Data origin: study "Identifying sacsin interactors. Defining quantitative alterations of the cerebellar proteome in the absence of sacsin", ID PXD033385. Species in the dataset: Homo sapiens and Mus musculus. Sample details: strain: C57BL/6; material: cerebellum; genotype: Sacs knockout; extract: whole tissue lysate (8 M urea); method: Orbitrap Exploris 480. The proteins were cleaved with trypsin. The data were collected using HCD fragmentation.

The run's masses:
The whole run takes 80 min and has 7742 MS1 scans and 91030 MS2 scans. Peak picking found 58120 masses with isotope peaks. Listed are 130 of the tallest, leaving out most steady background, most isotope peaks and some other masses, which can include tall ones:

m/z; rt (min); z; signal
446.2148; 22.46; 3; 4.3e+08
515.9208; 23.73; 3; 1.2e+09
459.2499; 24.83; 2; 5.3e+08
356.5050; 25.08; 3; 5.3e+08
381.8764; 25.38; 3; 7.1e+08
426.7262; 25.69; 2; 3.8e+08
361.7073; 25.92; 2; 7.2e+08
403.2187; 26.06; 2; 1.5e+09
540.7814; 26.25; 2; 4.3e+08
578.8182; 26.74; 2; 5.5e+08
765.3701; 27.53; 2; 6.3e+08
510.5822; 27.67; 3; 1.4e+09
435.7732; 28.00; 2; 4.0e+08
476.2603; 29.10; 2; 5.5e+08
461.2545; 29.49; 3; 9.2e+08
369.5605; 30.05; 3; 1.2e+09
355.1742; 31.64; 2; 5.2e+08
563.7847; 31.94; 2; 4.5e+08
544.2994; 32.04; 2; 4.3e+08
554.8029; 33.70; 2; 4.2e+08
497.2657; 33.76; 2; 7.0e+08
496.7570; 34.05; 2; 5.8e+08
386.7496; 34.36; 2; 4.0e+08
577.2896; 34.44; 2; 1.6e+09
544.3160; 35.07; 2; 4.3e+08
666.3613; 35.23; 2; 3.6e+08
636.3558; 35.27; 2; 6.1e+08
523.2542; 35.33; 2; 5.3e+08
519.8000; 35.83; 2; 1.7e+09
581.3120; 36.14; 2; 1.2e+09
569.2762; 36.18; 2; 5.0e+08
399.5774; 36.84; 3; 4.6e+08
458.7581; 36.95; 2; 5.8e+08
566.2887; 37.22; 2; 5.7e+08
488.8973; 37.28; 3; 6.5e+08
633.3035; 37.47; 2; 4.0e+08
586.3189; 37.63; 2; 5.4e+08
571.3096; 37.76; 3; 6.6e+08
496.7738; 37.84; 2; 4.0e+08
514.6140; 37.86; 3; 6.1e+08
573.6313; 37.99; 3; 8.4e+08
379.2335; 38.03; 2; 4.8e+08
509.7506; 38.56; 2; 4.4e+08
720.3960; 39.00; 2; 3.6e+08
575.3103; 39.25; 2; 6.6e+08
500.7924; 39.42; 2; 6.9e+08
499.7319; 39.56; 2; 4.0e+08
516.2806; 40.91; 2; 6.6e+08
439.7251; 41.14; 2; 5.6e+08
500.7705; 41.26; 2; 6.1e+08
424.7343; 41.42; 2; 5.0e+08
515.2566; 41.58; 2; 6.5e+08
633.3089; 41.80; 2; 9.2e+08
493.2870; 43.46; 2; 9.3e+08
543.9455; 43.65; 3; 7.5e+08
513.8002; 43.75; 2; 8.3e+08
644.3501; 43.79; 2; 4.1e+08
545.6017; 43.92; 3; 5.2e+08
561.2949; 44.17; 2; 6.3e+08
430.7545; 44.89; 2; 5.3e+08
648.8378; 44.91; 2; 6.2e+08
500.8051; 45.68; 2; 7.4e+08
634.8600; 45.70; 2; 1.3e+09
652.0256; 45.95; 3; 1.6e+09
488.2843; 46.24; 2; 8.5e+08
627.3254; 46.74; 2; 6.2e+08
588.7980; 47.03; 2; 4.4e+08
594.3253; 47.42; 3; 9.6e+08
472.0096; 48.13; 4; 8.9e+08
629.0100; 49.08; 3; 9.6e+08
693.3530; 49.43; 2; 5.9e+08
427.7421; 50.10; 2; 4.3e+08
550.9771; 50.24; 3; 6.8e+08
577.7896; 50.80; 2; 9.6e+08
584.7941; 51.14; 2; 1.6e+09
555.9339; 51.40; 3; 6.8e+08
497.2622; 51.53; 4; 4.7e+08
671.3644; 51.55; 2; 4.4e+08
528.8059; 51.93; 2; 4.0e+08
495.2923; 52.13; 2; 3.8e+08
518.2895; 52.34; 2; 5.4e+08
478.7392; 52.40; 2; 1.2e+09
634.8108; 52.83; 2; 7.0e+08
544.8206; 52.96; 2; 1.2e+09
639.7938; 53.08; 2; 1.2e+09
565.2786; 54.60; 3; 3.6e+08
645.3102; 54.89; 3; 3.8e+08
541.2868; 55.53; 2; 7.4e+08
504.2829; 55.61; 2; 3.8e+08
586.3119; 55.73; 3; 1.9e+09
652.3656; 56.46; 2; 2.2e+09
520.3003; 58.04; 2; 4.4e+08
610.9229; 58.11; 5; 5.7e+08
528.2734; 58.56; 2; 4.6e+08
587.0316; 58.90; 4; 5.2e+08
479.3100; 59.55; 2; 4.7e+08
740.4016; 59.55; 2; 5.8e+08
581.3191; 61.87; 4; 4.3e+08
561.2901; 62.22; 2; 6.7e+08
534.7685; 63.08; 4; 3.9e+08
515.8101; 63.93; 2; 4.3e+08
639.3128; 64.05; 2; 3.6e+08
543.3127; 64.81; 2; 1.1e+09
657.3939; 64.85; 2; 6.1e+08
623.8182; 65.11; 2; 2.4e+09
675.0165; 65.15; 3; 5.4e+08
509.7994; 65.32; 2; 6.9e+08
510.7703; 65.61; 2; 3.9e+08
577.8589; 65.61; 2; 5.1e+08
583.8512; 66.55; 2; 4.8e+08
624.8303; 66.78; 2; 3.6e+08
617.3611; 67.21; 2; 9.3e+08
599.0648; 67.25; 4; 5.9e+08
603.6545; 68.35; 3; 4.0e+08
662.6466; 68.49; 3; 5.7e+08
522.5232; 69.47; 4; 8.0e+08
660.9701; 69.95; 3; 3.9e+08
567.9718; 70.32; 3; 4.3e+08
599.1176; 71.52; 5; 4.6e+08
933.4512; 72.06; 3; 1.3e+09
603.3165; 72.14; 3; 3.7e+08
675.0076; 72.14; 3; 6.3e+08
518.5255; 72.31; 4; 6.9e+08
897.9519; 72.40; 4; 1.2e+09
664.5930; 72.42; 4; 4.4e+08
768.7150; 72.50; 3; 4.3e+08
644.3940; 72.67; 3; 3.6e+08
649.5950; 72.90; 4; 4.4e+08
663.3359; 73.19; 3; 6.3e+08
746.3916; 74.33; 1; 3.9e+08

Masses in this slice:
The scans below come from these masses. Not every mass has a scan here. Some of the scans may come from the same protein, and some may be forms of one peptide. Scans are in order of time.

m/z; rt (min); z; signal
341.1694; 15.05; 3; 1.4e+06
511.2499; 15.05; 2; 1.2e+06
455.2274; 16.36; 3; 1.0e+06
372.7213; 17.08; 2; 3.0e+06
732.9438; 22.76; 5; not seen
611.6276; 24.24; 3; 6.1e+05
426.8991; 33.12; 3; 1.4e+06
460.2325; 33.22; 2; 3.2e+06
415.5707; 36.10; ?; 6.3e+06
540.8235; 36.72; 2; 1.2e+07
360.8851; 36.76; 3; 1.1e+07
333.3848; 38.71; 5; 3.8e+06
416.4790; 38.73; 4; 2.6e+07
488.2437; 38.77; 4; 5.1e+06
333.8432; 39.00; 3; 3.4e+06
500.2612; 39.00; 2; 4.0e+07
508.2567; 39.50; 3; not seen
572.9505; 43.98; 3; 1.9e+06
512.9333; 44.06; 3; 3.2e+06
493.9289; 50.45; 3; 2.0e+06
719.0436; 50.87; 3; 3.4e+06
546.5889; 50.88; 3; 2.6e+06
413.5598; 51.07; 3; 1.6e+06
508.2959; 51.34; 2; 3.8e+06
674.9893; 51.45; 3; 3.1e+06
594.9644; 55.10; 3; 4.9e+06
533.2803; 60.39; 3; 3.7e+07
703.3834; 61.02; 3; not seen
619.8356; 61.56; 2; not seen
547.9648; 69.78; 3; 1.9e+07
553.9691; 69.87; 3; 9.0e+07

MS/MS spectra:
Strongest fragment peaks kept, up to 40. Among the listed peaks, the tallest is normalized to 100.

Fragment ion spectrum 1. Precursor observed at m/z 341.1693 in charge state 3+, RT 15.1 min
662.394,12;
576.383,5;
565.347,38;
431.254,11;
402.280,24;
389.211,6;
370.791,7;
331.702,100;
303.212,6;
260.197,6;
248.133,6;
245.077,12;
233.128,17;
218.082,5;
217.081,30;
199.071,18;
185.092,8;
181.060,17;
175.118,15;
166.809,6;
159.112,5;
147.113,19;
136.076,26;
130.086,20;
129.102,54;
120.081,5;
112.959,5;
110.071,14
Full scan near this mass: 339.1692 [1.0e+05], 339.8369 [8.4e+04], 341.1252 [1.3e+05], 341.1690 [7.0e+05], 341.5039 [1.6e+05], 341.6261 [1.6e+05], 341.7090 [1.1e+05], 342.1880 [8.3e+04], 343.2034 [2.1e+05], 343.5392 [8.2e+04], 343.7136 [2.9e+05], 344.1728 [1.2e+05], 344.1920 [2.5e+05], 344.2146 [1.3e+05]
Interpreted peaks: {"147.113": "y(1) +K", "303.212": "y(2) +R", "402.280": "y(3) +V", "565.347": "y(4) +Y", "662.394": "y(5) +P", "331.702": "y(5)^2", "389.211": "y(6)^2 +D", "245.077": "b(2) +DE", "129.102": "y(1)-H2O", "130.086": "y(1)-NH3", "217.081": "a(2)", "136.076": "imm. Y"}
First choice: DEDPYVRK
P(correct): 0.99

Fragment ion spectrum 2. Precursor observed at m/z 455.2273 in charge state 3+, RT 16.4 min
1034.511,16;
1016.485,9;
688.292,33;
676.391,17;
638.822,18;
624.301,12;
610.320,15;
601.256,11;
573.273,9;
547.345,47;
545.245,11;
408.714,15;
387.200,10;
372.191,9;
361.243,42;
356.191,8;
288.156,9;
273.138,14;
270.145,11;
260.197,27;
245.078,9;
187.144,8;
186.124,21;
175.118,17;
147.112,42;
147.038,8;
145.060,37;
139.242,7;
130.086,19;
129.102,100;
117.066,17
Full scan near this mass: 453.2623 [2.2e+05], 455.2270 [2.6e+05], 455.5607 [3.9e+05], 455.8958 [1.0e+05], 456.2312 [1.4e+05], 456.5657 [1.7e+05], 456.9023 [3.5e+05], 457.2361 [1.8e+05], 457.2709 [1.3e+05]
Interpreted peaks: {"147.112": "y(1) +K", "260.197": "y(2) +L", "361.243": "y(3) +T", "547.345": "y(5) +SV", "676.391": "y(6) +E", "1034.511": "y(10)", "610.320": "y(12)^2 +GK", "638.822": "y(13)^2 +G", "145.060": "b(2) +SG", "387.200": "b(5) +GKG", "573.273": "b(7) +GE", "688.292": "b(8) +D", "129.102": "y(1)-H2O", "130.086": "y(1)-NH3", "1016.485": "y(10)-H2O", "117.066": "a(2)", "186.124": "internal GK", "245.078": "internal ED", "270.145": "internal SVT-H2O", "288.156": "internal SVT", "372.191": "internal KGGE"}
First choice: SGGKGGEDESVTLK
P(correct): 0.99

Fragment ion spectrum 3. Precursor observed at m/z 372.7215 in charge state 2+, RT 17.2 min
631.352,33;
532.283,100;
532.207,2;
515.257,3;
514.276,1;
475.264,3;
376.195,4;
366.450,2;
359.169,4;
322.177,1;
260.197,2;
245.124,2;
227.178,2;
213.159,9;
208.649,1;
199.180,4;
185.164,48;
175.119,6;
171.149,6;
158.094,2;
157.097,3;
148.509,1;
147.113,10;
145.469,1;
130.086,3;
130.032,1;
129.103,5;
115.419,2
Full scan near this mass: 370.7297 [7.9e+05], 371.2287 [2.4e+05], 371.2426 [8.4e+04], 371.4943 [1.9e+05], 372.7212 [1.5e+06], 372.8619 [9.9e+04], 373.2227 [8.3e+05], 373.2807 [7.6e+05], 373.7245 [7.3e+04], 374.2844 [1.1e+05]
Interpreted peaks: {"175.119": "y(1) +R", "376.195": "y(3) +NS", "475.264": "y(4) +V", "532.283": "y(5) +G", "631.352": "y(6) +V", "213.159": "b(2) +IV", "158.094": "y(1)-NH3", "245.124": "y(2)-NH3", "359.169": "y(3)-NH3", "514.276": "y(5)-H2O", "515.257": "y(5)-NH3", "185.164": "a(2)", "129.103": "internal VG-CO", "157.097": "internal VG"}
First choice: IVGVNSR
P(correct): 0.90

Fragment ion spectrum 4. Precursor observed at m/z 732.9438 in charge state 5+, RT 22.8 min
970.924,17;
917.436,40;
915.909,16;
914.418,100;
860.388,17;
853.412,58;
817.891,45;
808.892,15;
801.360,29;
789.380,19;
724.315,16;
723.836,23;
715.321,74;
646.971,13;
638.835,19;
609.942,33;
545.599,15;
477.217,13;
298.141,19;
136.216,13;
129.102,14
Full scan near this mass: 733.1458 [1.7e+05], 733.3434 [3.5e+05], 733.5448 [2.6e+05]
Interpreted peaks: {"860.388": "y(7)", "715.321": "y(13)^2", "477.217": "y(13)^3", "801.360": "y(15)^2 +AT", "914.418": "y(17)^2 +PE", "609.942": "y(17)^3", "638.835": "b(12)^2", "789.380": "b(15)^2 +EGN[+0.9840]", "817.891": "b(16)^2 +G", "545.599": "b(16)^3", "853.412": "b(17)^2 +A", "917.436": "b(18)^2 +Q", "129.102": "y(1)-H2O", "808.892": "b(16)-H2O^2", "298.141": "internal PAE"}
First choice: APRVPQESKDPAEGN[+0.9840]GAQPEATPGDGDKPEETQEK
P(correct): 0.50
Other possibilities: other - 0.50

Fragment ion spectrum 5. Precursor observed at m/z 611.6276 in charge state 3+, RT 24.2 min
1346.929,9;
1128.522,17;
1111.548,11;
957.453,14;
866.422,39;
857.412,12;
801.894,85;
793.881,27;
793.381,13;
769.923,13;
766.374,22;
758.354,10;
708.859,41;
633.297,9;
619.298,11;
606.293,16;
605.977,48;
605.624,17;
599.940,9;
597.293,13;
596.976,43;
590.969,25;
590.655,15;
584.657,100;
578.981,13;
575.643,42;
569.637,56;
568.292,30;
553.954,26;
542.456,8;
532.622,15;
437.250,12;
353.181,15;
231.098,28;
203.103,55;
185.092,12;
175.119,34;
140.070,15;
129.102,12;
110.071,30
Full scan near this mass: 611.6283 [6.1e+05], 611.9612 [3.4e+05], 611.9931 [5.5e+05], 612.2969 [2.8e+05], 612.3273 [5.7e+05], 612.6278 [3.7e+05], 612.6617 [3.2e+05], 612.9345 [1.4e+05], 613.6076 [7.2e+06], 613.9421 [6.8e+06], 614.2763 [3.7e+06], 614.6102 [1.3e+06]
Interpreted peaks: {"175.119": "y(1) +R", "437.250": "y(3) +VY", "568.292": "y(4) +M", "353.181": "y(5)^2 +H", "708.859": "y(12)^2", "766.374": "y(13)^2 +D", "801.894": "y(14)^2 +A", "866.422": "y(15)^2 +E", "231.098": "b(2) +TE", "957.453": "b(9)", "1128.522": "b(11) +GN", "633.297": "b(12)^2 +H", "793.381": "y(14)-NH3^2", "857.412": "y(15)-H2O^2", "203.103": "a(2)", "605.624": "prec-H2O^3", "110.071": "imm. H"}
First choice: TEADGRVVEGNHMVYR
P(correct): 0.99

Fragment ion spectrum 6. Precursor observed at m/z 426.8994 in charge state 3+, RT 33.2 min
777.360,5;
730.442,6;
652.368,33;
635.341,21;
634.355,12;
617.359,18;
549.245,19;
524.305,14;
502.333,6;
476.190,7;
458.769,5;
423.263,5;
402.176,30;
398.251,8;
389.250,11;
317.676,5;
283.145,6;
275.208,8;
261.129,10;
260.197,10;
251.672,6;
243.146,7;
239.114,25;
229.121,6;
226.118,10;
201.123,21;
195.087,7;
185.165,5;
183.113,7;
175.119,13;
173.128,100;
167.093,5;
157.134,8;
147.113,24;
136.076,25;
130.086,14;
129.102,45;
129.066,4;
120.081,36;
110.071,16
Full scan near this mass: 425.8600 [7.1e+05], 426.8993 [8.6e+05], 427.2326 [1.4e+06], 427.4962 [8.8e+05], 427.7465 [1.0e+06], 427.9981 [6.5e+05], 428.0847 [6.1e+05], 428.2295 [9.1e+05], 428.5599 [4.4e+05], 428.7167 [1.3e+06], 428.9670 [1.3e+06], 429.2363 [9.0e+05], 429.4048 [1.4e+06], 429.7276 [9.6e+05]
Interpreted peaks: {"147.113": "y(1) +K", "275.208": "y(2) +K", "389.250": "y(3) +N", "502.333": "y(4) +L", "251.672": "y(4)^2", "617.359": "y(5) +D", "730.442": "y(6) +I", "239.114": "b(2) +TH", "402.176": "b(3) +Y", "549.245": "b(4) +F", "777.360": "b(6) +ID", "129.102": "y(1)-H2O", "130.086": "y(1)-NH3", "243.146": "internal NK", "110.071": "imm. H", "120.081": "imm. F", "136.076": "imm. Y"}
First choice: THYFIDLNKK
P(correct): 0.99

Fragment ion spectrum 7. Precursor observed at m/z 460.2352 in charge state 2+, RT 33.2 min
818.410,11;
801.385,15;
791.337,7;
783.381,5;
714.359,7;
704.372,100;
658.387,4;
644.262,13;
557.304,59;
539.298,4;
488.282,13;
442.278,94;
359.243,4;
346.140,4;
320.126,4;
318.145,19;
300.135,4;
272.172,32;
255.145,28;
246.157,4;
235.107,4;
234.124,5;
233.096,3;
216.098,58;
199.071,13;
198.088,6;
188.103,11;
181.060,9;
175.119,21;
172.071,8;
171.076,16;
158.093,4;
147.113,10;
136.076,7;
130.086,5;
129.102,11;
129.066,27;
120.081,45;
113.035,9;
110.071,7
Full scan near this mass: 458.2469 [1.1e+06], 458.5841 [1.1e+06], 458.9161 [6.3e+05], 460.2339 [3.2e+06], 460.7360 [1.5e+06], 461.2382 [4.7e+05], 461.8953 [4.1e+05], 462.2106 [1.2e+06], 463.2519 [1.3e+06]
Interpreted peaks: {"175.119": "y(1) +R", "272.172": "y(2) +P", "442.278": "y(4) +GL", "557.304": "y(5) +D", "704.372": "y(6) +F", "818.410": "y(7) +N", "216.098": "b(2) +TN", "158.093": "y(1)-NH3", "255.145": "y(2)-NH3", "539.298": "y(5)-H2O", "801.385": "y(7)-NH3", "198.088": "b(2)-H2O", "199.071": "b(2)-NH3", "346.140": "b(3)-NH3", "188.103": "a(2)", "320.126": "internal FDG", "120.081": "imm. F"}
First choice: TNFDGLPR
P(correct): 0.99

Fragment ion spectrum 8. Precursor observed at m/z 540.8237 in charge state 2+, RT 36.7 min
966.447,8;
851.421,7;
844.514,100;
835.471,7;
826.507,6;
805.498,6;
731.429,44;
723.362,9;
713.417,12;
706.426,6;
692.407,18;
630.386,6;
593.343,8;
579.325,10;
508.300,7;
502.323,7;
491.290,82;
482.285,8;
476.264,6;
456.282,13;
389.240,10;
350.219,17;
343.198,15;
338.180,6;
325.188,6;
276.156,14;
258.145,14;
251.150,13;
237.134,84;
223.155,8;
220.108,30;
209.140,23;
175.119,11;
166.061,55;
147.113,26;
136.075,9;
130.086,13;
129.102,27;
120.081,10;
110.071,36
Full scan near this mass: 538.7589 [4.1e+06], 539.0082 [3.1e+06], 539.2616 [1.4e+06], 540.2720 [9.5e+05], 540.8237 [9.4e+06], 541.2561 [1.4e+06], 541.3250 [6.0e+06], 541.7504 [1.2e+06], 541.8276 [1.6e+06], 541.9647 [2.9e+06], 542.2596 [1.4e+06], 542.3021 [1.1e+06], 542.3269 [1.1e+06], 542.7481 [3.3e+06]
Interpreted peaks: {"147.113": "y(1) +K", "276.156": "y(2) +E", "389.240": "y(3) +L", "502.323": "y(4) +L", "630.386": "y(5) +Q", "731.429": "y(6) +T", "844.514": "y(7) +L", "491.290": "y(8)^2 +H", "237.134": "b(2) +VH", "350.219": "b(3) +L", "579.325": "b(5) +TQ", "692.407": "b(6) +L", "805.498": "b(7) +L", "129.102": "y(1)-H2O", "130.086": "y(1)-NH3", "258.145": "y(2)-H2O", "713.417": "y(6)-H2O", "826.507": "y(7)-H2O", "482.285": "y(8)-H2O^2", "209.140": "a(2)", "223.155": "internal HL-CO", "251.150": "internal HL", "325.188": "internal LTQ-H2O", "343.198": "internal LTQ", "456.282": "internal LTQL", "110.071": "imm. H"}
First choice: VHLTQLLEK
P(correct): 0.99

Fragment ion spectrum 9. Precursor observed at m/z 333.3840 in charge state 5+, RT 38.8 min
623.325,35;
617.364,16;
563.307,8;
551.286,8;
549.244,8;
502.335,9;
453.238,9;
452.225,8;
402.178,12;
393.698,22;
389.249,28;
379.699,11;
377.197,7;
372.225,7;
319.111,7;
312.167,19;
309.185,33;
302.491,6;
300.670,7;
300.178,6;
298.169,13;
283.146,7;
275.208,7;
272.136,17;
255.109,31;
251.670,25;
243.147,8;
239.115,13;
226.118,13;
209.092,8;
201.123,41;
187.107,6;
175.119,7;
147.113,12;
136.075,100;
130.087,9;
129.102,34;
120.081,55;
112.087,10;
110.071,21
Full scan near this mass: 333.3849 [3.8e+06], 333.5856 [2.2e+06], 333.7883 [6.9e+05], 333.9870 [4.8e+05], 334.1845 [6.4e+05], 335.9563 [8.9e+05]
Relative to scan 6, the neutral mass is about 384.21 Da heavier. The peaks in common include that scan's y(1), y(2), y(3), y(4), y(4)^2 and y(5). Moved by the same mass: scan 6's b(2) to 623.325 (b(5) here).
Interpreted peaks: {"147.113": "y(1) +K", "275.208": "y(2) +K", "389.249": "y(3) +N", "502.335": "y(4) +L", "251.670": "y(4)^2", "617.364": "y(5) +D", "309.185": "y(5)^2", "272.136": "b(2) +DR", "623.325": "b(5) +ITH", "312.167": "b(5)^2", "393.698": "b(6)^2 +Y", "129.102": "y(1)-H2O", "130.087": "y(1)-NH3", "372.225": "y(3)-NH3", "300.178": "y(5)-H2O^2", "300.670": "y(5)-NH3^2", "255.109": "b(2)-NH3", "239.115": "internal TH", "243.147": "internal NK", "402.178": "internal THY", "549.244": "internal THYF", "110.071": "imm. H", "112.087": "imm. R-NH3", "120.081": "imm. F", "136.075": "imm. Y"}
First choice: DRITHYFIDLNKK
P(correct): 0.99

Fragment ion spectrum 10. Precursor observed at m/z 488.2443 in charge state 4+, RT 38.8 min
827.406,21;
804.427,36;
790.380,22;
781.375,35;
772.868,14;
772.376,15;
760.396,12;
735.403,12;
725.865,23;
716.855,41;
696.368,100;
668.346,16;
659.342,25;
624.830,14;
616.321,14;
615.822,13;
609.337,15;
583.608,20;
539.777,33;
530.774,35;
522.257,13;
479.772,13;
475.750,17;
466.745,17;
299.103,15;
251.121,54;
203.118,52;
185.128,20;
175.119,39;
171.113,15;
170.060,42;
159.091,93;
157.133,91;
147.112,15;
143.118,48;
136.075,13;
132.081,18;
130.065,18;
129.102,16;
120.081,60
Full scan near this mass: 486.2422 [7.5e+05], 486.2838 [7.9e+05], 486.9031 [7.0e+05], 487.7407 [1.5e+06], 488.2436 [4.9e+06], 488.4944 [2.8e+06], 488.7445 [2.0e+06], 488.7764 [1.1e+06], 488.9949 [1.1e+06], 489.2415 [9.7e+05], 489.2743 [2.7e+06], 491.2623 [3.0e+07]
Interpreted peaks: {"175.119": "y(1) +R", "475.750": "y(7)^2", "539.777": "y(8)^2 +Q", "624.830": "y(10)^2 +GI", "668.346": "y(11)^2 +S", "725.865": "y(12)^2 +D", "790.380": "y(13)^2 +E", "185.128": "b(2) +AL", "466.745": "y(7)-H2O^2", "530.774": "y(8)-H2O^2", "615.822": "y(10)-H2O^2", "616.321": "y(10)-NH3^2", "659.342": "y(11)-H2O^2", "716.855": "y(12)-H2O^2", "781.375": "y(13)-H2O^2", "157.133": "a(2)", "143.118": "internal GI-CO", "171.113": "internal GI", "136.075": "imm. Y", "159.091": "imm. W"}
First choice: ALWEDSGIQNAYDRRR
P(correct): 0.99

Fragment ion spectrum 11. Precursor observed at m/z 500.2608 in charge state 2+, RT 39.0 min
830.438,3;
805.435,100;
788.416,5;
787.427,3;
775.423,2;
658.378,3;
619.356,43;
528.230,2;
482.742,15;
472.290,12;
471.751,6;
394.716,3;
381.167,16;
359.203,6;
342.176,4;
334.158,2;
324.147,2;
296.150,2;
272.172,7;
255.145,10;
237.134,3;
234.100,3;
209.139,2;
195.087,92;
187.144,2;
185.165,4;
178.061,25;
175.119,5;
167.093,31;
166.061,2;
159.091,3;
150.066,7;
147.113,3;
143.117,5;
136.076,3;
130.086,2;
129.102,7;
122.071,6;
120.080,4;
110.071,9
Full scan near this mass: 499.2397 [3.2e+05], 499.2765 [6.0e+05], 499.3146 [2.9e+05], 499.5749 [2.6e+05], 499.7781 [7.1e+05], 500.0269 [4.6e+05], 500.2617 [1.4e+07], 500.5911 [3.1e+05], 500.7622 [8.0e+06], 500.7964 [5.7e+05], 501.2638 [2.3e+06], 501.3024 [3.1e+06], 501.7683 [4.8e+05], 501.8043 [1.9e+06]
Interpreted peaks: {"175.119": "y(1) +R", "272.172": "y(2) +P", "359.203": "y(3) +S", "472.290": "y(4) +L", "619.356": "y(5) +F", "805.435": "y(6) +W", "471.751": "y(7)^2 +H", "195.087": "b(2) +GH", "381.167": "b(3) +W", "528.230": "b(4) +F", "255.145": "y(2)-NH3", "342.176": "y(3)-NH3", "787.427": "y(6)-H2O", "167.093": "a(2)", "296.150": "internal HW-CO", "324.147": "internal HW", "110.071": "imm. H", "120.080": "imm. F", "159.091": "imm. W"}
First choice: GHWFLSPR
P(correct): 0.99

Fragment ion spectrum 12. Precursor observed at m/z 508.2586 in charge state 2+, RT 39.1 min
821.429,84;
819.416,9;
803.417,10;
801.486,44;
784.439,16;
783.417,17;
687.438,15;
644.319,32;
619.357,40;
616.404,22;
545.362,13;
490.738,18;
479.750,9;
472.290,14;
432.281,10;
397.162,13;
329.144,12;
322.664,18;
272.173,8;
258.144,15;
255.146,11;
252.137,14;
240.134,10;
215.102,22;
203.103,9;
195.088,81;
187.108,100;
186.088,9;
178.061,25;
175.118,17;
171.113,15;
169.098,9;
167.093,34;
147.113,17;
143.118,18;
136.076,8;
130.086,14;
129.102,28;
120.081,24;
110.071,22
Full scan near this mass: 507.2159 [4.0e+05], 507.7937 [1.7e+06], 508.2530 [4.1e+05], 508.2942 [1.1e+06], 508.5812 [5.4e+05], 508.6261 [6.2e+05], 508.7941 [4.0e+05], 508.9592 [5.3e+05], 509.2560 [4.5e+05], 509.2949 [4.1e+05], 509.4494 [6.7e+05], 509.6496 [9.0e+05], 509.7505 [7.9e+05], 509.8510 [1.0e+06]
Against scan 11, the neutral mass is about 16.00 Da heavier. The peaks in common include scan 11's b(2), y(1), y(2), y(4) and y(5). Shifted by that mass, divided by the ion's charge: that scan's b(3) to 397.162, y(6) to 821.429, y(7)^2 to 479.750.
Interpreted peaks: {"175.118": "y(1) +R", "272.173": "y(2) +P", "472.290": "y(4) +LS", "619.357": "y(5) +F", "821.429": "y(6) +W[+15.9949]", "479.750": "y(7)^2 +H", "195.088": "b(2) +GH", "397.162": "b(3) +W[+15.9949]", "255.146": "y(2)-NH3", "803.417": "y(6)-H2O", "167.093": "a(2)", "110.071": "imm. H", "120.081": "imm. F"}
First choice: GHW[+15.9949]FLSPR
P(correct): 0.90

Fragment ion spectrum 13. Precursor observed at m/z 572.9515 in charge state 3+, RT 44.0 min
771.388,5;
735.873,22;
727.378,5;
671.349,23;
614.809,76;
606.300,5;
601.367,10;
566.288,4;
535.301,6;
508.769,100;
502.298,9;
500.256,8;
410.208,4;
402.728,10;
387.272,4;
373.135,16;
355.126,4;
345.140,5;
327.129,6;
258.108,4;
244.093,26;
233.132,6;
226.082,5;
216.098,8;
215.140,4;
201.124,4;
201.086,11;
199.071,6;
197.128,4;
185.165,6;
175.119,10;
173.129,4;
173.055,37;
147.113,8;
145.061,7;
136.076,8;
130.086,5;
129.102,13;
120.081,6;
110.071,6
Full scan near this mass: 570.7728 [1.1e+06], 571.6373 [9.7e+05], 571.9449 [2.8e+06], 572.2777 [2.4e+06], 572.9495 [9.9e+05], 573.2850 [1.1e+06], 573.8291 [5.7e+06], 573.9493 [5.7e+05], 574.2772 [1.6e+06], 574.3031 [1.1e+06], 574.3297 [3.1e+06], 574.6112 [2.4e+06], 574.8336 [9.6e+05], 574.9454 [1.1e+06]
Interpreted peaks: {"175.119": "y(1) +R", "387.272": "y(3) +LV", "502.298": "y(4) +D", "601.367": "y(5) +V", "566.288": "y(10)^2", "345.140": "b(3) +ESQ", "199.071": "b(2)-H2O", "327.129": "b(3)-H2O"}
First choice: ESQLQEADSQVDLVR
P(correct): 0.90

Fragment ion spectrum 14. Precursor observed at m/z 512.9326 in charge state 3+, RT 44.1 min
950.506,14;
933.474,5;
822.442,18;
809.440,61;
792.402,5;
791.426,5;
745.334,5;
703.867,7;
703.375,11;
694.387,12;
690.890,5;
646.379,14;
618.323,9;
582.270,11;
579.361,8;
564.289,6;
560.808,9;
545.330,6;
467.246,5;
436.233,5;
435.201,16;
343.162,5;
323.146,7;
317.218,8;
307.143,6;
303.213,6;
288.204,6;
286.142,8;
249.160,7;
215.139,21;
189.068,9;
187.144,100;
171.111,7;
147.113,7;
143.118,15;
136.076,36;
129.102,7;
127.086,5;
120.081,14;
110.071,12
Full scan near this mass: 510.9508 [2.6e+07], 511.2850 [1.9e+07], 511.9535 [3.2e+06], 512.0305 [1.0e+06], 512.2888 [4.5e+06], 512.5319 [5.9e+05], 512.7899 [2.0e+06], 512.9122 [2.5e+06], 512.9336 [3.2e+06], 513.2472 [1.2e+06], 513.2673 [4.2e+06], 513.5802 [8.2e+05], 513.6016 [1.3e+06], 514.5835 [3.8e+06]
Interpreted peaks: {"147.113": "y(1) +K", "303.213": "y(2) +R", "579.361": "y(4) +YI", "694.387": "y(5) +D", "822.442": "y(6) +Q", "950.506": "y(7) +Q", "560.808": "y(9)^2 +GL", "618.323": "y(10)^2 +D", "703.375": "y(12)^2 +GL", "189.068": "b(2) +MG", "129.102": "y(1)-H2O", "933.474": "y(7)-NH3", "467.246": "y(7)-NH3^2", "286.142": "internal GLD", "343.162": "internal GLDG", "136.076": "imm. Y"}
First choice: MGLDGLQQDYIRK
P(correct): 0.99
Another precursor seems to contribute: GHQLQLDYFGAC[+57.0215]K, charge 3, m/z 512.91; its peaks: y(2) 307.143, b(3) 323.146, y(4) 435.201, b(5) 564.289, y(5) 582.270, y(6) 745.334, b(7) 792.402

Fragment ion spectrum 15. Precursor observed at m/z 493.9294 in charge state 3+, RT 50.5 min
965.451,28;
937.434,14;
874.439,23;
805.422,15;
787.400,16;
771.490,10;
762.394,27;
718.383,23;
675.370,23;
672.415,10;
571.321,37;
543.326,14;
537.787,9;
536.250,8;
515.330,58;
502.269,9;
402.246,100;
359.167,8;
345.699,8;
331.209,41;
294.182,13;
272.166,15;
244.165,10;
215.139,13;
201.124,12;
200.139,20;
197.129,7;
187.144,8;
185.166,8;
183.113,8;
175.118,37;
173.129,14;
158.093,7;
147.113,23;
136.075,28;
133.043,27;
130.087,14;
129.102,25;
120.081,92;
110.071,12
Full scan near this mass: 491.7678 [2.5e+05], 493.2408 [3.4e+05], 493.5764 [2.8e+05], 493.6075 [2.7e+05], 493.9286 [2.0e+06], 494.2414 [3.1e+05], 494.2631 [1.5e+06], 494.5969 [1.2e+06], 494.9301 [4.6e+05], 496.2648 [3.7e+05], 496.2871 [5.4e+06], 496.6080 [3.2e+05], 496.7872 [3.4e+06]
Interpreted peaks: {"175.118": "y(1) +R", "331.209": "y(3) +GV", "402.246": "y(4) +A", "515.330": "y(5) +L", "762.394": "y(7) +SC[+57.0215]", "359.167": "b(3) +SDR", "571.321": "b(5) +LV", "718.383": "b(6) +F", "805.422": "b(7) +S", "965.451": "b(8) +C[+57.0215]", "158.093": "y(1)-NH3", "543.326": "a(5)", "120.081": "imm. F", "133.043": "imm. C(cam)"}
First choice: SDRLVFSC[+57.0215]LAGVR
P(correct): 0.99

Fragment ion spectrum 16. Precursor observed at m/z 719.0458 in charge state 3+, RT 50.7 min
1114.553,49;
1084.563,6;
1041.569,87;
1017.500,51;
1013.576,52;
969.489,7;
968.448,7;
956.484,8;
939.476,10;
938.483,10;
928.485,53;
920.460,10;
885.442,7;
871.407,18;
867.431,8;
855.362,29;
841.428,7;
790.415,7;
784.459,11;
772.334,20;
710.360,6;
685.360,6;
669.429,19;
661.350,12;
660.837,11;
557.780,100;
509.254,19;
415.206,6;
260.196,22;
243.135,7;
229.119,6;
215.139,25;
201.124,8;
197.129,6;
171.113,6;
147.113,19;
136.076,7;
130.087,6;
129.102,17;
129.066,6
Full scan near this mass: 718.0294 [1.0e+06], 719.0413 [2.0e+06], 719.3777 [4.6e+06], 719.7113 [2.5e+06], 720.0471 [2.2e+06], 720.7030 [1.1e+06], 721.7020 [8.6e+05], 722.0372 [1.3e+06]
Interpreted peaks: {"147.113": "y(1) +K", "260.196": "y(2) +L", "1017.500": "y(9)", "509.254": "y(9)^2", "1114.553": "y(10) +P", "557.780": "y(10)^2", "685.360": "b(6)", "928.485": "b(9) +VSG", "1041.569": "b(10) +L", "129.102": "y(1)-H2O", "130.087": "y(1)-NH3", "1013.576": "a(10)", "171.113": "internal GL", "201.124": "internal DL-CO", "229.119": "internal DL"}
First choice: SENRVVVSGLPPSGSWQDLK
P(correct): 0.90

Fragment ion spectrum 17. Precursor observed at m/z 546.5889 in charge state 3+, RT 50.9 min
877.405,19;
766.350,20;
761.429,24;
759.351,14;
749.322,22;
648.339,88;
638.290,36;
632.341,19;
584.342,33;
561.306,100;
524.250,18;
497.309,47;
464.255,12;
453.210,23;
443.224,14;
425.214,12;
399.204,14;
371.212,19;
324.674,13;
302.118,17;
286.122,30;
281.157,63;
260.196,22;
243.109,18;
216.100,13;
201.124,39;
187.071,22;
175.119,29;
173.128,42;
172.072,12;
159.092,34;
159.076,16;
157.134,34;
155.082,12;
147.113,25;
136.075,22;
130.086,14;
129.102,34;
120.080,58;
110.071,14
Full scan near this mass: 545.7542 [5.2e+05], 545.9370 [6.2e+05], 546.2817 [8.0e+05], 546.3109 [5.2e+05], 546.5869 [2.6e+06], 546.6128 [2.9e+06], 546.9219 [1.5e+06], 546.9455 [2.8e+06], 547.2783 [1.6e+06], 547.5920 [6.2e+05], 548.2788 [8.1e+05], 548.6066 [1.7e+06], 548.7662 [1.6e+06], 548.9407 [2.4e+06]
Interpreted peaks: {"175.119": "y(1) +R", "453.210": "y(3) +YD", "524.250": "y(4) +A", "638.290": "y(5) +N", "766.350": "y(6) +Q", "371.212": "b(3) +ALW", "749.322": "y(6)-NH3", "157.134": "a(2)", "136.075": "imm. Y", "159.092": "imm. W"}
First choice: ALWEDSGIQNAYDR
P(correct): 0.90

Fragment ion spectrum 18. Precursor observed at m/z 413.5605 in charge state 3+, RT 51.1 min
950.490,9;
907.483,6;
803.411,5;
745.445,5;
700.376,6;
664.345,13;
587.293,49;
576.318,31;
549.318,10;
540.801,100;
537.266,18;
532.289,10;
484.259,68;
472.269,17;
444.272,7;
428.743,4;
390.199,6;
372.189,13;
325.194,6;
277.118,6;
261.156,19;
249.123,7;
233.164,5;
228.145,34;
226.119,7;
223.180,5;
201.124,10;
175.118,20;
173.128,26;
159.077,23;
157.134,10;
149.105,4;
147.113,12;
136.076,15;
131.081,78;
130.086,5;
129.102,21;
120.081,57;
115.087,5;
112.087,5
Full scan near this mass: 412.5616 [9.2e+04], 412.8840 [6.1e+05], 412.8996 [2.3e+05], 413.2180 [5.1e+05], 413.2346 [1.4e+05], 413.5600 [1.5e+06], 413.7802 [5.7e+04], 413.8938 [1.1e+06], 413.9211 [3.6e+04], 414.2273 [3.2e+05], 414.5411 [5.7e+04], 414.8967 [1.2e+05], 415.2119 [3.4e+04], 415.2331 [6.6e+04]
Interpreted peaks: {"175.118": "y(1) +R", "549.318": "y(4) +FLN", "664.345": "y(5) +D", "484.259": "y(7)^2 +FR", "540.801": "y(8)^2 +I", "576.318": "y(9)^2 +A", "159.077": "b(2) +SA", "532.289": "y(4)-NH3", "803.411": "y(6)-NH3", "131.081": "a(2)", "112.087": "imm. R-NH3", "120.081": "imm. F"}
First choice: SAIFRDFLNR
P(correct): 0.99

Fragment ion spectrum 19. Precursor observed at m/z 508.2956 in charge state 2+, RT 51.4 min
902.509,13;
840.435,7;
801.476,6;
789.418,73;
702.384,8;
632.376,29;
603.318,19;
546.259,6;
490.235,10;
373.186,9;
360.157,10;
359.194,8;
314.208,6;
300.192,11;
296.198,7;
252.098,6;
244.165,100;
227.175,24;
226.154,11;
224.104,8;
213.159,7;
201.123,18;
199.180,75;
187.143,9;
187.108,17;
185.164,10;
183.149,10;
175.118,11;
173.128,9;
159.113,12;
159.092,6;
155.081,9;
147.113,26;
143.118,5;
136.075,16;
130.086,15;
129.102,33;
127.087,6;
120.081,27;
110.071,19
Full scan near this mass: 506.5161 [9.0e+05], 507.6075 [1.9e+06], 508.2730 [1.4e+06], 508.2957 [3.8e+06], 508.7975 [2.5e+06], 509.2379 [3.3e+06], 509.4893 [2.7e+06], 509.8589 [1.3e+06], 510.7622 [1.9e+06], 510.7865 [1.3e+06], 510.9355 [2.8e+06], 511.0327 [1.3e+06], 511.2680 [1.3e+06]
Interpreted peaks: {"147.113": "y(1) +K", "244.165": "y(2) +P", "359.194": "y(3) +D", "490.235": "y(4) +M", "603.318": "y(5) +L", "702.384": "y(6) +V", "789.418": "y(7) +S", "902.509": "y(8) +L", "227.175": "b(2) +LL", "314.208": "b(3) +S", "129.102": "y(1)-H2O", "130.086": "y(1)-NH3", "226.154": "y(2)-H2O", "296.198": "b(3)-H2O", "199.180": "a(2)", "159.113": "internal SV-CO", "173.128": "internal LS-CO", "185.164": "internal VL-CO", "187.108": "internal SV", "201.123": "internal LS", "213.159": "internal VL", "300.192": "internal LSV", "360.157": "internal LMD"}
First choice: LLSVLMDPK
P(correct): 0.99

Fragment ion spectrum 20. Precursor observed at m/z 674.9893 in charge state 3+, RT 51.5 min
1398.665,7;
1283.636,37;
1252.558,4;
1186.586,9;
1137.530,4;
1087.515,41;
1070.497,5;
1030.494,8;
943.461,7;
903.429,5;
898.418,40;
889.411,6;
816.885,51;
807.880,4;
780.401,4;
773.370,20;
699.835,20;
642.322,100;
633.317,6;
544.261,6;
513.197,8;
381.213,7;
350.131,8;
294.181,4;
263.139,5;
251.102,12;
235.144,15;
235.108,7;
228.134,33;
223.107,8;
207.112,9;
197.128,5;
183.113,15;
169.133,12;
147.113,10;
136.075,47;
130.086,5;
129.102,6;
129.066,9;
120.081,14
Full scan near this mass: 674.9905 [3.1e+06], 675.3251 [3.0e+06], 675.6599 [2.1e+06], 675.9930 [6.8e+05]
Interpreted peaks: {"147.113": "y(1) +K", "294.181": "y(2) +F", "381.213": "y(3) +S", "780.401": "y(6) +QRD", "943.461": "y(7) +Y", "1030.494": "y(8) +S", "1087.515": "y(9) +G", "544.261": "y(9)^2", "1186.586": "y(10) +V", "1283.636": "y(11) +P", "642.322": "y(11)^2", "1398.665": "y(12) +D", "699.835": "y(12)^2", "773.370": "y(13)^2 +F", "816.885": "y(14)^2 +S", "898.418": "y(15)^2 +Y", "129.066": "b(2) +GA", "228.134": "b(3) +V", "129.102": "y(1)-H2O", "130.086": "y(1)-NH3", "1070.497": "y(9)-NH3", "633.317": "y(11)-H2O^2", "807.880": "y(14)-H2O^2", "889.411": "y(15)-H2O^2", "169.133": "internal PV-CO", "197.128": "internal PV", "207.112": "internal SF-CO", "223.107": "internal YS-CO", "235.108": "internal SF", "235.144": "internal VY-CO", "251.102": "internal YS", "263.139": "internal VY", "350.131": "internal SFD", "513.197": "internal YSFD", "120.081": "imm. F", "136.075": "imm. Y"}
First choice: GAVYSFDPVGSYQRDSFK
P(correct): 0.99

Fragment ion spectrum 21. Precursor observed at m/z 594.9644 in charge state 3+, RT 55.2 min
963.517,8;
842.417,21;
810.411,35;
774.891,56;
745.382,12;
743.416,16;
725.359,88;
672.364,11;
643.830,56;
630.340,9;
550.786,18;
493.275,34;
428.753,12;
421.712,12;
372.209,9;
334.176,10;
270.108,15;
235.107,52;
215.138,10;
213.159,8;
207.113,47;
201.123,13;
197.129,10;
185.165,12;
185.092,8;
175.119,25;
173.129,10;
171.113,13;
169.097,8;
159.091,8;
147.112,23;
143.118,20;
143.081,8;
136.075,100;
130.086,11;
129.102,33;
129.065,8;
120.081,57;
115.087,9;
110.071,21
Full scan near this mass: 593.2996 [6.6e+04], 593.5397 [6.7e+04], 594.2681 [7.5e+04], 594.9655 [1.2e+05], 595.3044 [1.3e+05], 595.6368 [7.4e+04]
Interpreted peaks: {"175.119": "y(1) +R", "743.416": "y(6)", "372.209": "y(6)^2", "428.753": "y(7)^2 +L", "493.275": "y(8)^2 +E", "550.786": "y(9)^2 +D", "643.830": "y(10)^2 +W", "725.359": "y(11)^2 +Y", "774.891": "y(12)^2 +V", "810.411": "y(13)^2 +A", "235.107": "b(2) +YA", "334.176": "b(3) +V", "207.113": "a(2)", "143.118": "internal AV-CO", "171.113": "internal AV", "185.092": "internal PS", "136.075": "imm. Y", "159.091": "imm. W"}
First choice: YAVYWDELPSEVRR
P(correct): 0.99

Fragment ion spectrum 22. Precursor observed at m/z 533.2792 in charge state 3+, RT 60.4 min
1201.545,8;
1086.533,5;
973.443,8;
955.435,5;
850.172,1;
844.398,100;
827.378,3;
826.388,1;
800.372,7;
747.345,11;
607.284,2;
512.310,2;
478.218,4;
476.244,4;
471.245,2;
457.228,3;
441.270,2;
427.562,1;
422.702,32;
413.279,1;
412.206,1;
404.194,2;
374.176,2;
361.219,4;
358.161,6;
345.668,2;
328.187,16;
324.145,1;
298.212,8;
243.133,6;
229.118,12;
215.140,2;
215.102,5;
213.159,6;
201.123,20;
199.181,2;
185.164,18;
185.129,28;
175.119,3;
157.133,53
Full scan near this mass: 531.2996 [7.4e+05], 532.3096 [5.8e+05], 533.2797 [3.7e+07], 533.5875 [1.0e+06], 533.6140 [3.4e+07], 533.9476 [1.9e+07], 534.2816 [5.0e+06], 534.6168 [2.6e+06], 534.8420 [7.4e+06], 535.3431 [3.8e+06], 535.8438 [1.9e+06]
Interpreted peaks: {"175.119": "y(1) +R", "361.219": "y(3) +SV", "476.244": "y(4) +D", "607.284": "y(5) +M", "345.668": "y(6)^2 +T[-18.0106]", "747.345": "y(7) +G", "374.176": "y(7)^2", "844.398": "y(8) +P", "422.702": "y(8)^2", "973.443": "y(9) +E", "1086.533": "y(10) +L", "1201.545": "y(11) +D", "185.129": "b(2) +AI", "298.212": "b(3) +L", "512.310": "b(5) +VD", "826.388": "y(8)-H2O", "827.378": "y(8)-NH3", "955.435": "y(9)-H2O", "478.218": "y(9)-H2O^2", "157.133": "a(2)", "185.164": "internal LV-CO", "201.123": "internal DL-CO", "213.159": "internal LV", "215.102": "internal VD", "215.140": "internal LE-CO", "229.118": "internal DL", "243.133": "internal LE", "328.187": "internal LVD", "358.161": "internal DLE", "441.270": "internal ILVD", "457.228": "internal VDLE"}
First choice: AILVDLEPGT[-18.0106]MDSVR
P(correct): 0.90

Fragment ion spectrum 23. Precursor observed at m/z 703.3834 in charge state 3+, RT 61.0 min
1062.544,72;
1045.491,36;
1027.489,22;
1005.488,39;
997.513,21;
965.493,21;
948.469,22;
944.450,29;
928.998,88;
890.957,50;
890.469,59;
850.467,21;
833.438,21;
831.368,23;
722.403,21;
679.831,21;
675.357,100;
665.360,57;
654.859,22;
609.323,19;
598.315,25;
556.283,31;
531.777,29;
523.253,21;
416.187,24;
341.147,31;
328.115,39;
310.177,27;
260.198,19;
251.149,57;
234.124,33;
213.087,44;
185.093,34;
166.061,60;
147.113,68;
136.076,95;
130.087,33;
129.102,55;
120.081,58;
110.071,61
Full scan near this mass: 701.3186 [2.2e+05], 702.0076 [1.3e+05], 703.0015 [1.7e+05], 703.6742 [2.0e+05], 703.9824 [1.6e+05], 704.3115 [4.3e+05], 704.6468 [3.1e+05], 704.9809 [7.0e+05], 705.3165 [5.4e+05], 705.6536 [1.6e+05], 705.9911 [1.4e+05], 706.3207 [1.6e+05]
Interpreted peaks: {"147.113": "y(1) +K", "260.198": "y(2) +L", "928.998": "y(16)^2", "997.513": "y(17)^2 +H", "251.149": "b(2) +IH", "598.315": "b(11)^2", "654.859": "b(12)^2 +L", "129.102": "y(1)-H2O", "130.087": "y(1)-NH3", "310.177": "y(5)-NH3^2", "110.071": "imm. H", "120.081": "imm. F", "136.076": "imm. Y"}
First choice: IHGFSPTRDAILYYVNLK picked at isotope +1
P(correct): 0.90

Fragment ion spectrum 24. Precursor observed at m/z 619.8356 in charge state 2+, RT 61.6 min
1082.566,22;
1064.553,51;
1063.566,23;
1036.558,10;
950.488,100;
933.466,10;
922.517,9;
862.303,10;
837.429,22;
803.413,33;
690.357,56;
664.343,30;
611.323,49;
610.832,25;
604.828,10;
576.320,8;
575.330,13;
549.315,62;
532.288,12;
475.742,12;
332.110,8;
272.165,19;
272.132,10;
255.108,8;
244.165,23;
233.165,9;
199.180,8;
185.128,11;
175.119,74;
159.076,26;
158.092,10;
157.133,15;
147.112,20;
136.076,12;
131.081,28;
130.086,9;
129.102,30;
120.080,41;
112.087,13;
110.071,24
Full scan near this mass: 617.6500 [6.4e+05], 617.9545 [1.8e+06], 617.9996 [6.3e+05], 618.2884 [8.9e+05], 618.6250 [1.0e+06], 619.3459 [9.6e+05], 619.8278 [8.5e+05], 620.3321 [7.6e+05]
The same neutral mass as scan 18, in a different charge state, but 10 min later. Shared peaks include scan 18's b(2), y(1), y(4), y(5) and y(9)^2.
Interpreted peaks: {"175.119": "y(1) +R", "549.315": "y(4) +FLN", "664.343": "y(5) +D", "576.320": "y(9)^2", "159.076": "b(2) +SA", "575.330": "b(5) +IFR", "690.357": "b(6) +D", "837.429": "b(7) +F", "1064.553": "b(9) +LN", "158.092": "y(1)-NH3", "272.132": "y(2)-NH3", "532.288": "y(4)-NH3", "803.413": "y(6)-NH3", "950.488": "y(7)-NH3", "475.742": "y(7)-NH3^2", "1063.566": "y(8)-NH3", "131.081": "a(2)", "244.165": "a(3)", "1036.558": "a(9)", "610.832": "prec-H2O^2", "611.323": "prec-NH3^2", "157.133": "internal AI-CO", "185.128": "internal AI", "112.087": "imm. R-NH3", "120.080": "imm. F"}
First choice: SAIFRDFLNR
P(correct): 0.99

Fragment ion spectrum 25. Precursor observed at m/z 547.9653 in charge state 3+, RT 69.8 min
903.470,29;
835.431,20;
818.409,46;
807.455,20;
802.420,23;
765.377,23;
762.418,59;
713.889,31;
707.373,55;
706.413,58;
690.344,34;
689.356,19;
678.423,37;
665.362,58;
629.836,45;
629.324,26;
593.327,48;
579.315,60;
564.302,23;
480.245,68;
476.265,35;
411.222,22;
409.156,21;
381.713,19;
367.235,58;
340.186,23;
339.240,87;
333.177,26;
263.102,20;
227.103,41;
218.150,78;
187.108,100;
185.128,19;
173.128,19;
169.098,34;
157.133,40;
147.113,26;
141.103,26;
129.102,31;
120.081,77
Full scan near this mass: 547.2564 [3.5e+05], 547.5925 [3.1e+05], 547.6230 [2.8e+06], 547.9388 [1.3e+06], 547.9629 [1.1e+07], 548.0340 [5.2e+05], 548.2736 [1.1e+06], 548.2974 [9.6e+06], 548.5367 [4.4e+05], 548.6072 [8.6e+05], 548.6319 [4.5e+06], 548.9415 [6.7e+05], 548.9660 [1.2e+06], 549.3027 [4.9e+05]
Interpreted peaks: {"147.113": "y(1) +K", "218.150": "y(2) +A", "333.177": "y(3) +D", "480.245": "y(4) +F", "579.315": "y(5) +V", "707.373": "y(6) +Q", "835.431": "y(7) +Q", "629.324": "y(11)^2", "185.128": "b(2) +AL", "593.327": "b(6)", "706.413": "b(7) +L", "807.455": "b(8) +T", "129.102": "y(1)-H2O", "689.356": "y(6)-H2O", "690.344": "y(6)-NH3", "818.409": "y(7)-NH3", "367.235": "b(4)-H2O", "157.133": "a(2)", "678.423": "a(7)", "263.102": "internal FD", "120.081": "imm. F"}
First choice: ALTVPE[-18.0106]LTQQVFDAK
P(correct): 0.55
Other possibilities: ALT[-18.0106]VPELTQQVFDAK - 0.20; ALTVPELT[-18.0106]QQVFDAK - 0.15; other - 0.10
Too few site-determining ions to place the modification firmly.

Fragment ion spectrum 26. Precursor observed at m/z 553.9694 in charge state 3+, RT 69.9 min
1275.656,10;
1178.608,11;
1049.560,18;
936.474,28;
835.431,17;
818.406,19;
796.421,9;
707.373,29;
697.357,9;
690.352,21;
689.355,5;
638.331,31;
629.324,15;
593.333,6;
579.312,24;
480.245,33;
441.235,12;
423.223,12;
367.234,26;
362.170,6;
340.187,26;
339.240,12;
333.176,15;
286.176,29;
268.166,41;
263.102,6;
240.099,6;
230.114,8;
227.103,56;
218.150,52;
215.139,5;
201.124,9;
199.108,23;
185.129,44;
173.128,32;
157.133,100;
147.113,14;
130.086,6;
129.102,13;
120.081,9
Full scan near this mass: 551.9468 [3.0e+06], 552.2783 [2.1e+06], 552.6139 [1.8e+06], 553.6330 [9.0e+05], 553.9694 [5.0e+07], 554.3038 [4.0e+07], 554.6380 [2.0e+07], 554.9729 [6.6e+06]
Interpreted peaks: {"147.113": "y(1) +K", "218.150": "y(2) +A", "333.176": "y(3) +D", "480.245": "y(4) +F", "579.312": "y(5) +V", "707.373": "y(6) +Q", "835.431": "y(7) +Q", "936.474": "y(8) +T", "1049.560": "y(9) +L", "1178.608": "y(10) +E", "1275.656": "y(11) +P", "638.331": "y(11)^2", "185.129": "b(2) +AL", "286.176": "b(3) +T", "129.102": "y(1)-H2O", "130.086": "y(1)-NH3", "201.124": "y(2)-NH3", "689.355": "y(6)-H2O", "690.352": "y(6)-NH3", "818.406": "y(7)-NH3", "629.324": "y(11)-H2O^2", "268.166": "b(3)-H2O", "367.234": "b(4)-H2O", "593.333": "b(6)-H2O", "157.133": "a(2)", "199.108": "internal PE-CO", "215.139": "internal LT", "227.103": "internal PE", "230.114": "internal TQ", "263.102": "internal FD", "340.187": "internal PEL", "362.170": "internal VFD", "441.235": "internal PELT", "120.081": "imm. F"}
First choice: ALTVPELTQQVFDAK
P(correct): 0.99

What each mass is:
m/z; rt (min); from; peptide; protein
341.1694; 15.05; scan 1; DEDPYVRK; Ap1b1 (or a close relative)
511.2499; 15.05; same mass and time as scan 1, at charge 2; DEDPYVRK; Ap1b1 (or a close relative)
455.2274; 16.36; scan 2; SGGKGGEDESVTLK; Arhgap26
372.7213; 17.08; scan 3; IVGVNSR; Arhgap26
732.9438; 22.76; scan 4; APRVPQESKDPAEGN[+0.9840]GAQPEATPGDGDKPEETQEK (uncertain); Ganab, if the peptide is right
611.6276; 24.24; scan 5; TEADGRVVEGNHMVYR; Cyth2
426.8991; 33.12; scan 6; THYFIDLNKK; Phyhipl (or a close relative)
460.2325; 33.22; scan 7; TNFDGLPR; Fsd1l
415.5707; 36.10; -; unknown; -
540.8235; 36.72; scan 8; VHLTQLLEK; Phyhipl
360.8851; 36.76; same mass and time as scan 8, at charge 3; VHLTQLLEK; Phyhipl
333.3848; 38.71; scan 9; DRITHYFIDLNKK; Phyhipl
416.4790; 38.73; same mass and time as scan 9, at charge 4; DRITHYFIDLNKK; Phyhipl
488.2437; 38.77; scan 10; ALWEDSGIQNAYDRRR; Gna13
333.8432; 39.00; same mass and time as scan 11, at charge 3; GHWFLSPR; Phyhipl (or a close relative)
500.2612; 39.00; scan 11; GHWFLSPR; Phyhipl (or a close relative)
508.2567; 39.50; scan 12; GHW[+15.9949]FLSPR; Phyhipl (or a close relative)
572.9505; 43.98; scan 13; ESQLQEADSQVDLVR; Arhgap26
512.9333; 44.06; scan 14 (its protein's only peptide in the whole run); MGLDGLQQDYIRK; Atp2c1 (rests on one peptide)
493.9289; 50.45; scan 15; SDRLVFSC[+57.0215]LAGVR; Tstd3
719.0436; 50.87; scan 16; SENRVVVSGLPPSGSWQDLK; Srsf1
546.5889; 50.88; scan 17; ALWEDSGIQNAYDR; Gna13
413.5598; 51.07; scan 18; SAIFRDFLNR; a variant or close relative of Pak1
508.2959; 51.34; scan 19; LLSVLMDPK; Arhgap26
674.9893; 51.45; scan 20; GAVYSFDPVGSYQRDSFK; Psmb1
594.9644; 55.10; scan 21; YAVYWDELPSEVRR; Ddhd2
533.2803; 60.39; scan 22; AILVDLEPGT[-18.0106]MDSVR; Tubb5 (or a close relative)
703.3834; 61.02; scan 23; IHGFSPTRDAILYYVNLK picked at isotope +1; A1bg
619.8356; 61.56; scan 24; SAIFRDFLNR; a variant or close relative of Pak1
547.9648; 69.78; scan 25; ALTVPE[-18.0106]LTQQVFDAK (site uncertain); Tubb5
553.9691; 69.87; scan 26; ALTVPELTQQVFDAK; Tubb5

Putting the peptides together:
- Scans 2, 3, 13 and 19: 4 peptides of Rho GTPase-activating protein 26 (Arhgap26, Q6ZQ82). These scans cover residues 157-171, 307-320, 413-419 and 423-431 of its 814 residues.
- Scans 6, 8, 9, 11 and 12: 4 peptides of Phytanoyl-CoA hydroxylase-interacting protein-like (Phyhipl, Q8BGT8). These scans cover residues 77-89, 119-126 and 163-171 of its 375 residues. 2 of the peptides could also come from a close relative.
- Scans 10 and 17: 2 peptides of Guanine nucleotide-binding protein subunit alpha-13 (Gna13, P27601). These scans cover residues 151-166 of its 377 residues.
- Scans 22, 25 and 26: 2 peptides of Tubulin beta-5 chain (Tubb5, P99024). These scans cover residues 63-77 and 283-297 of its 444 residues. 1 of the peptides could also come from a close relative.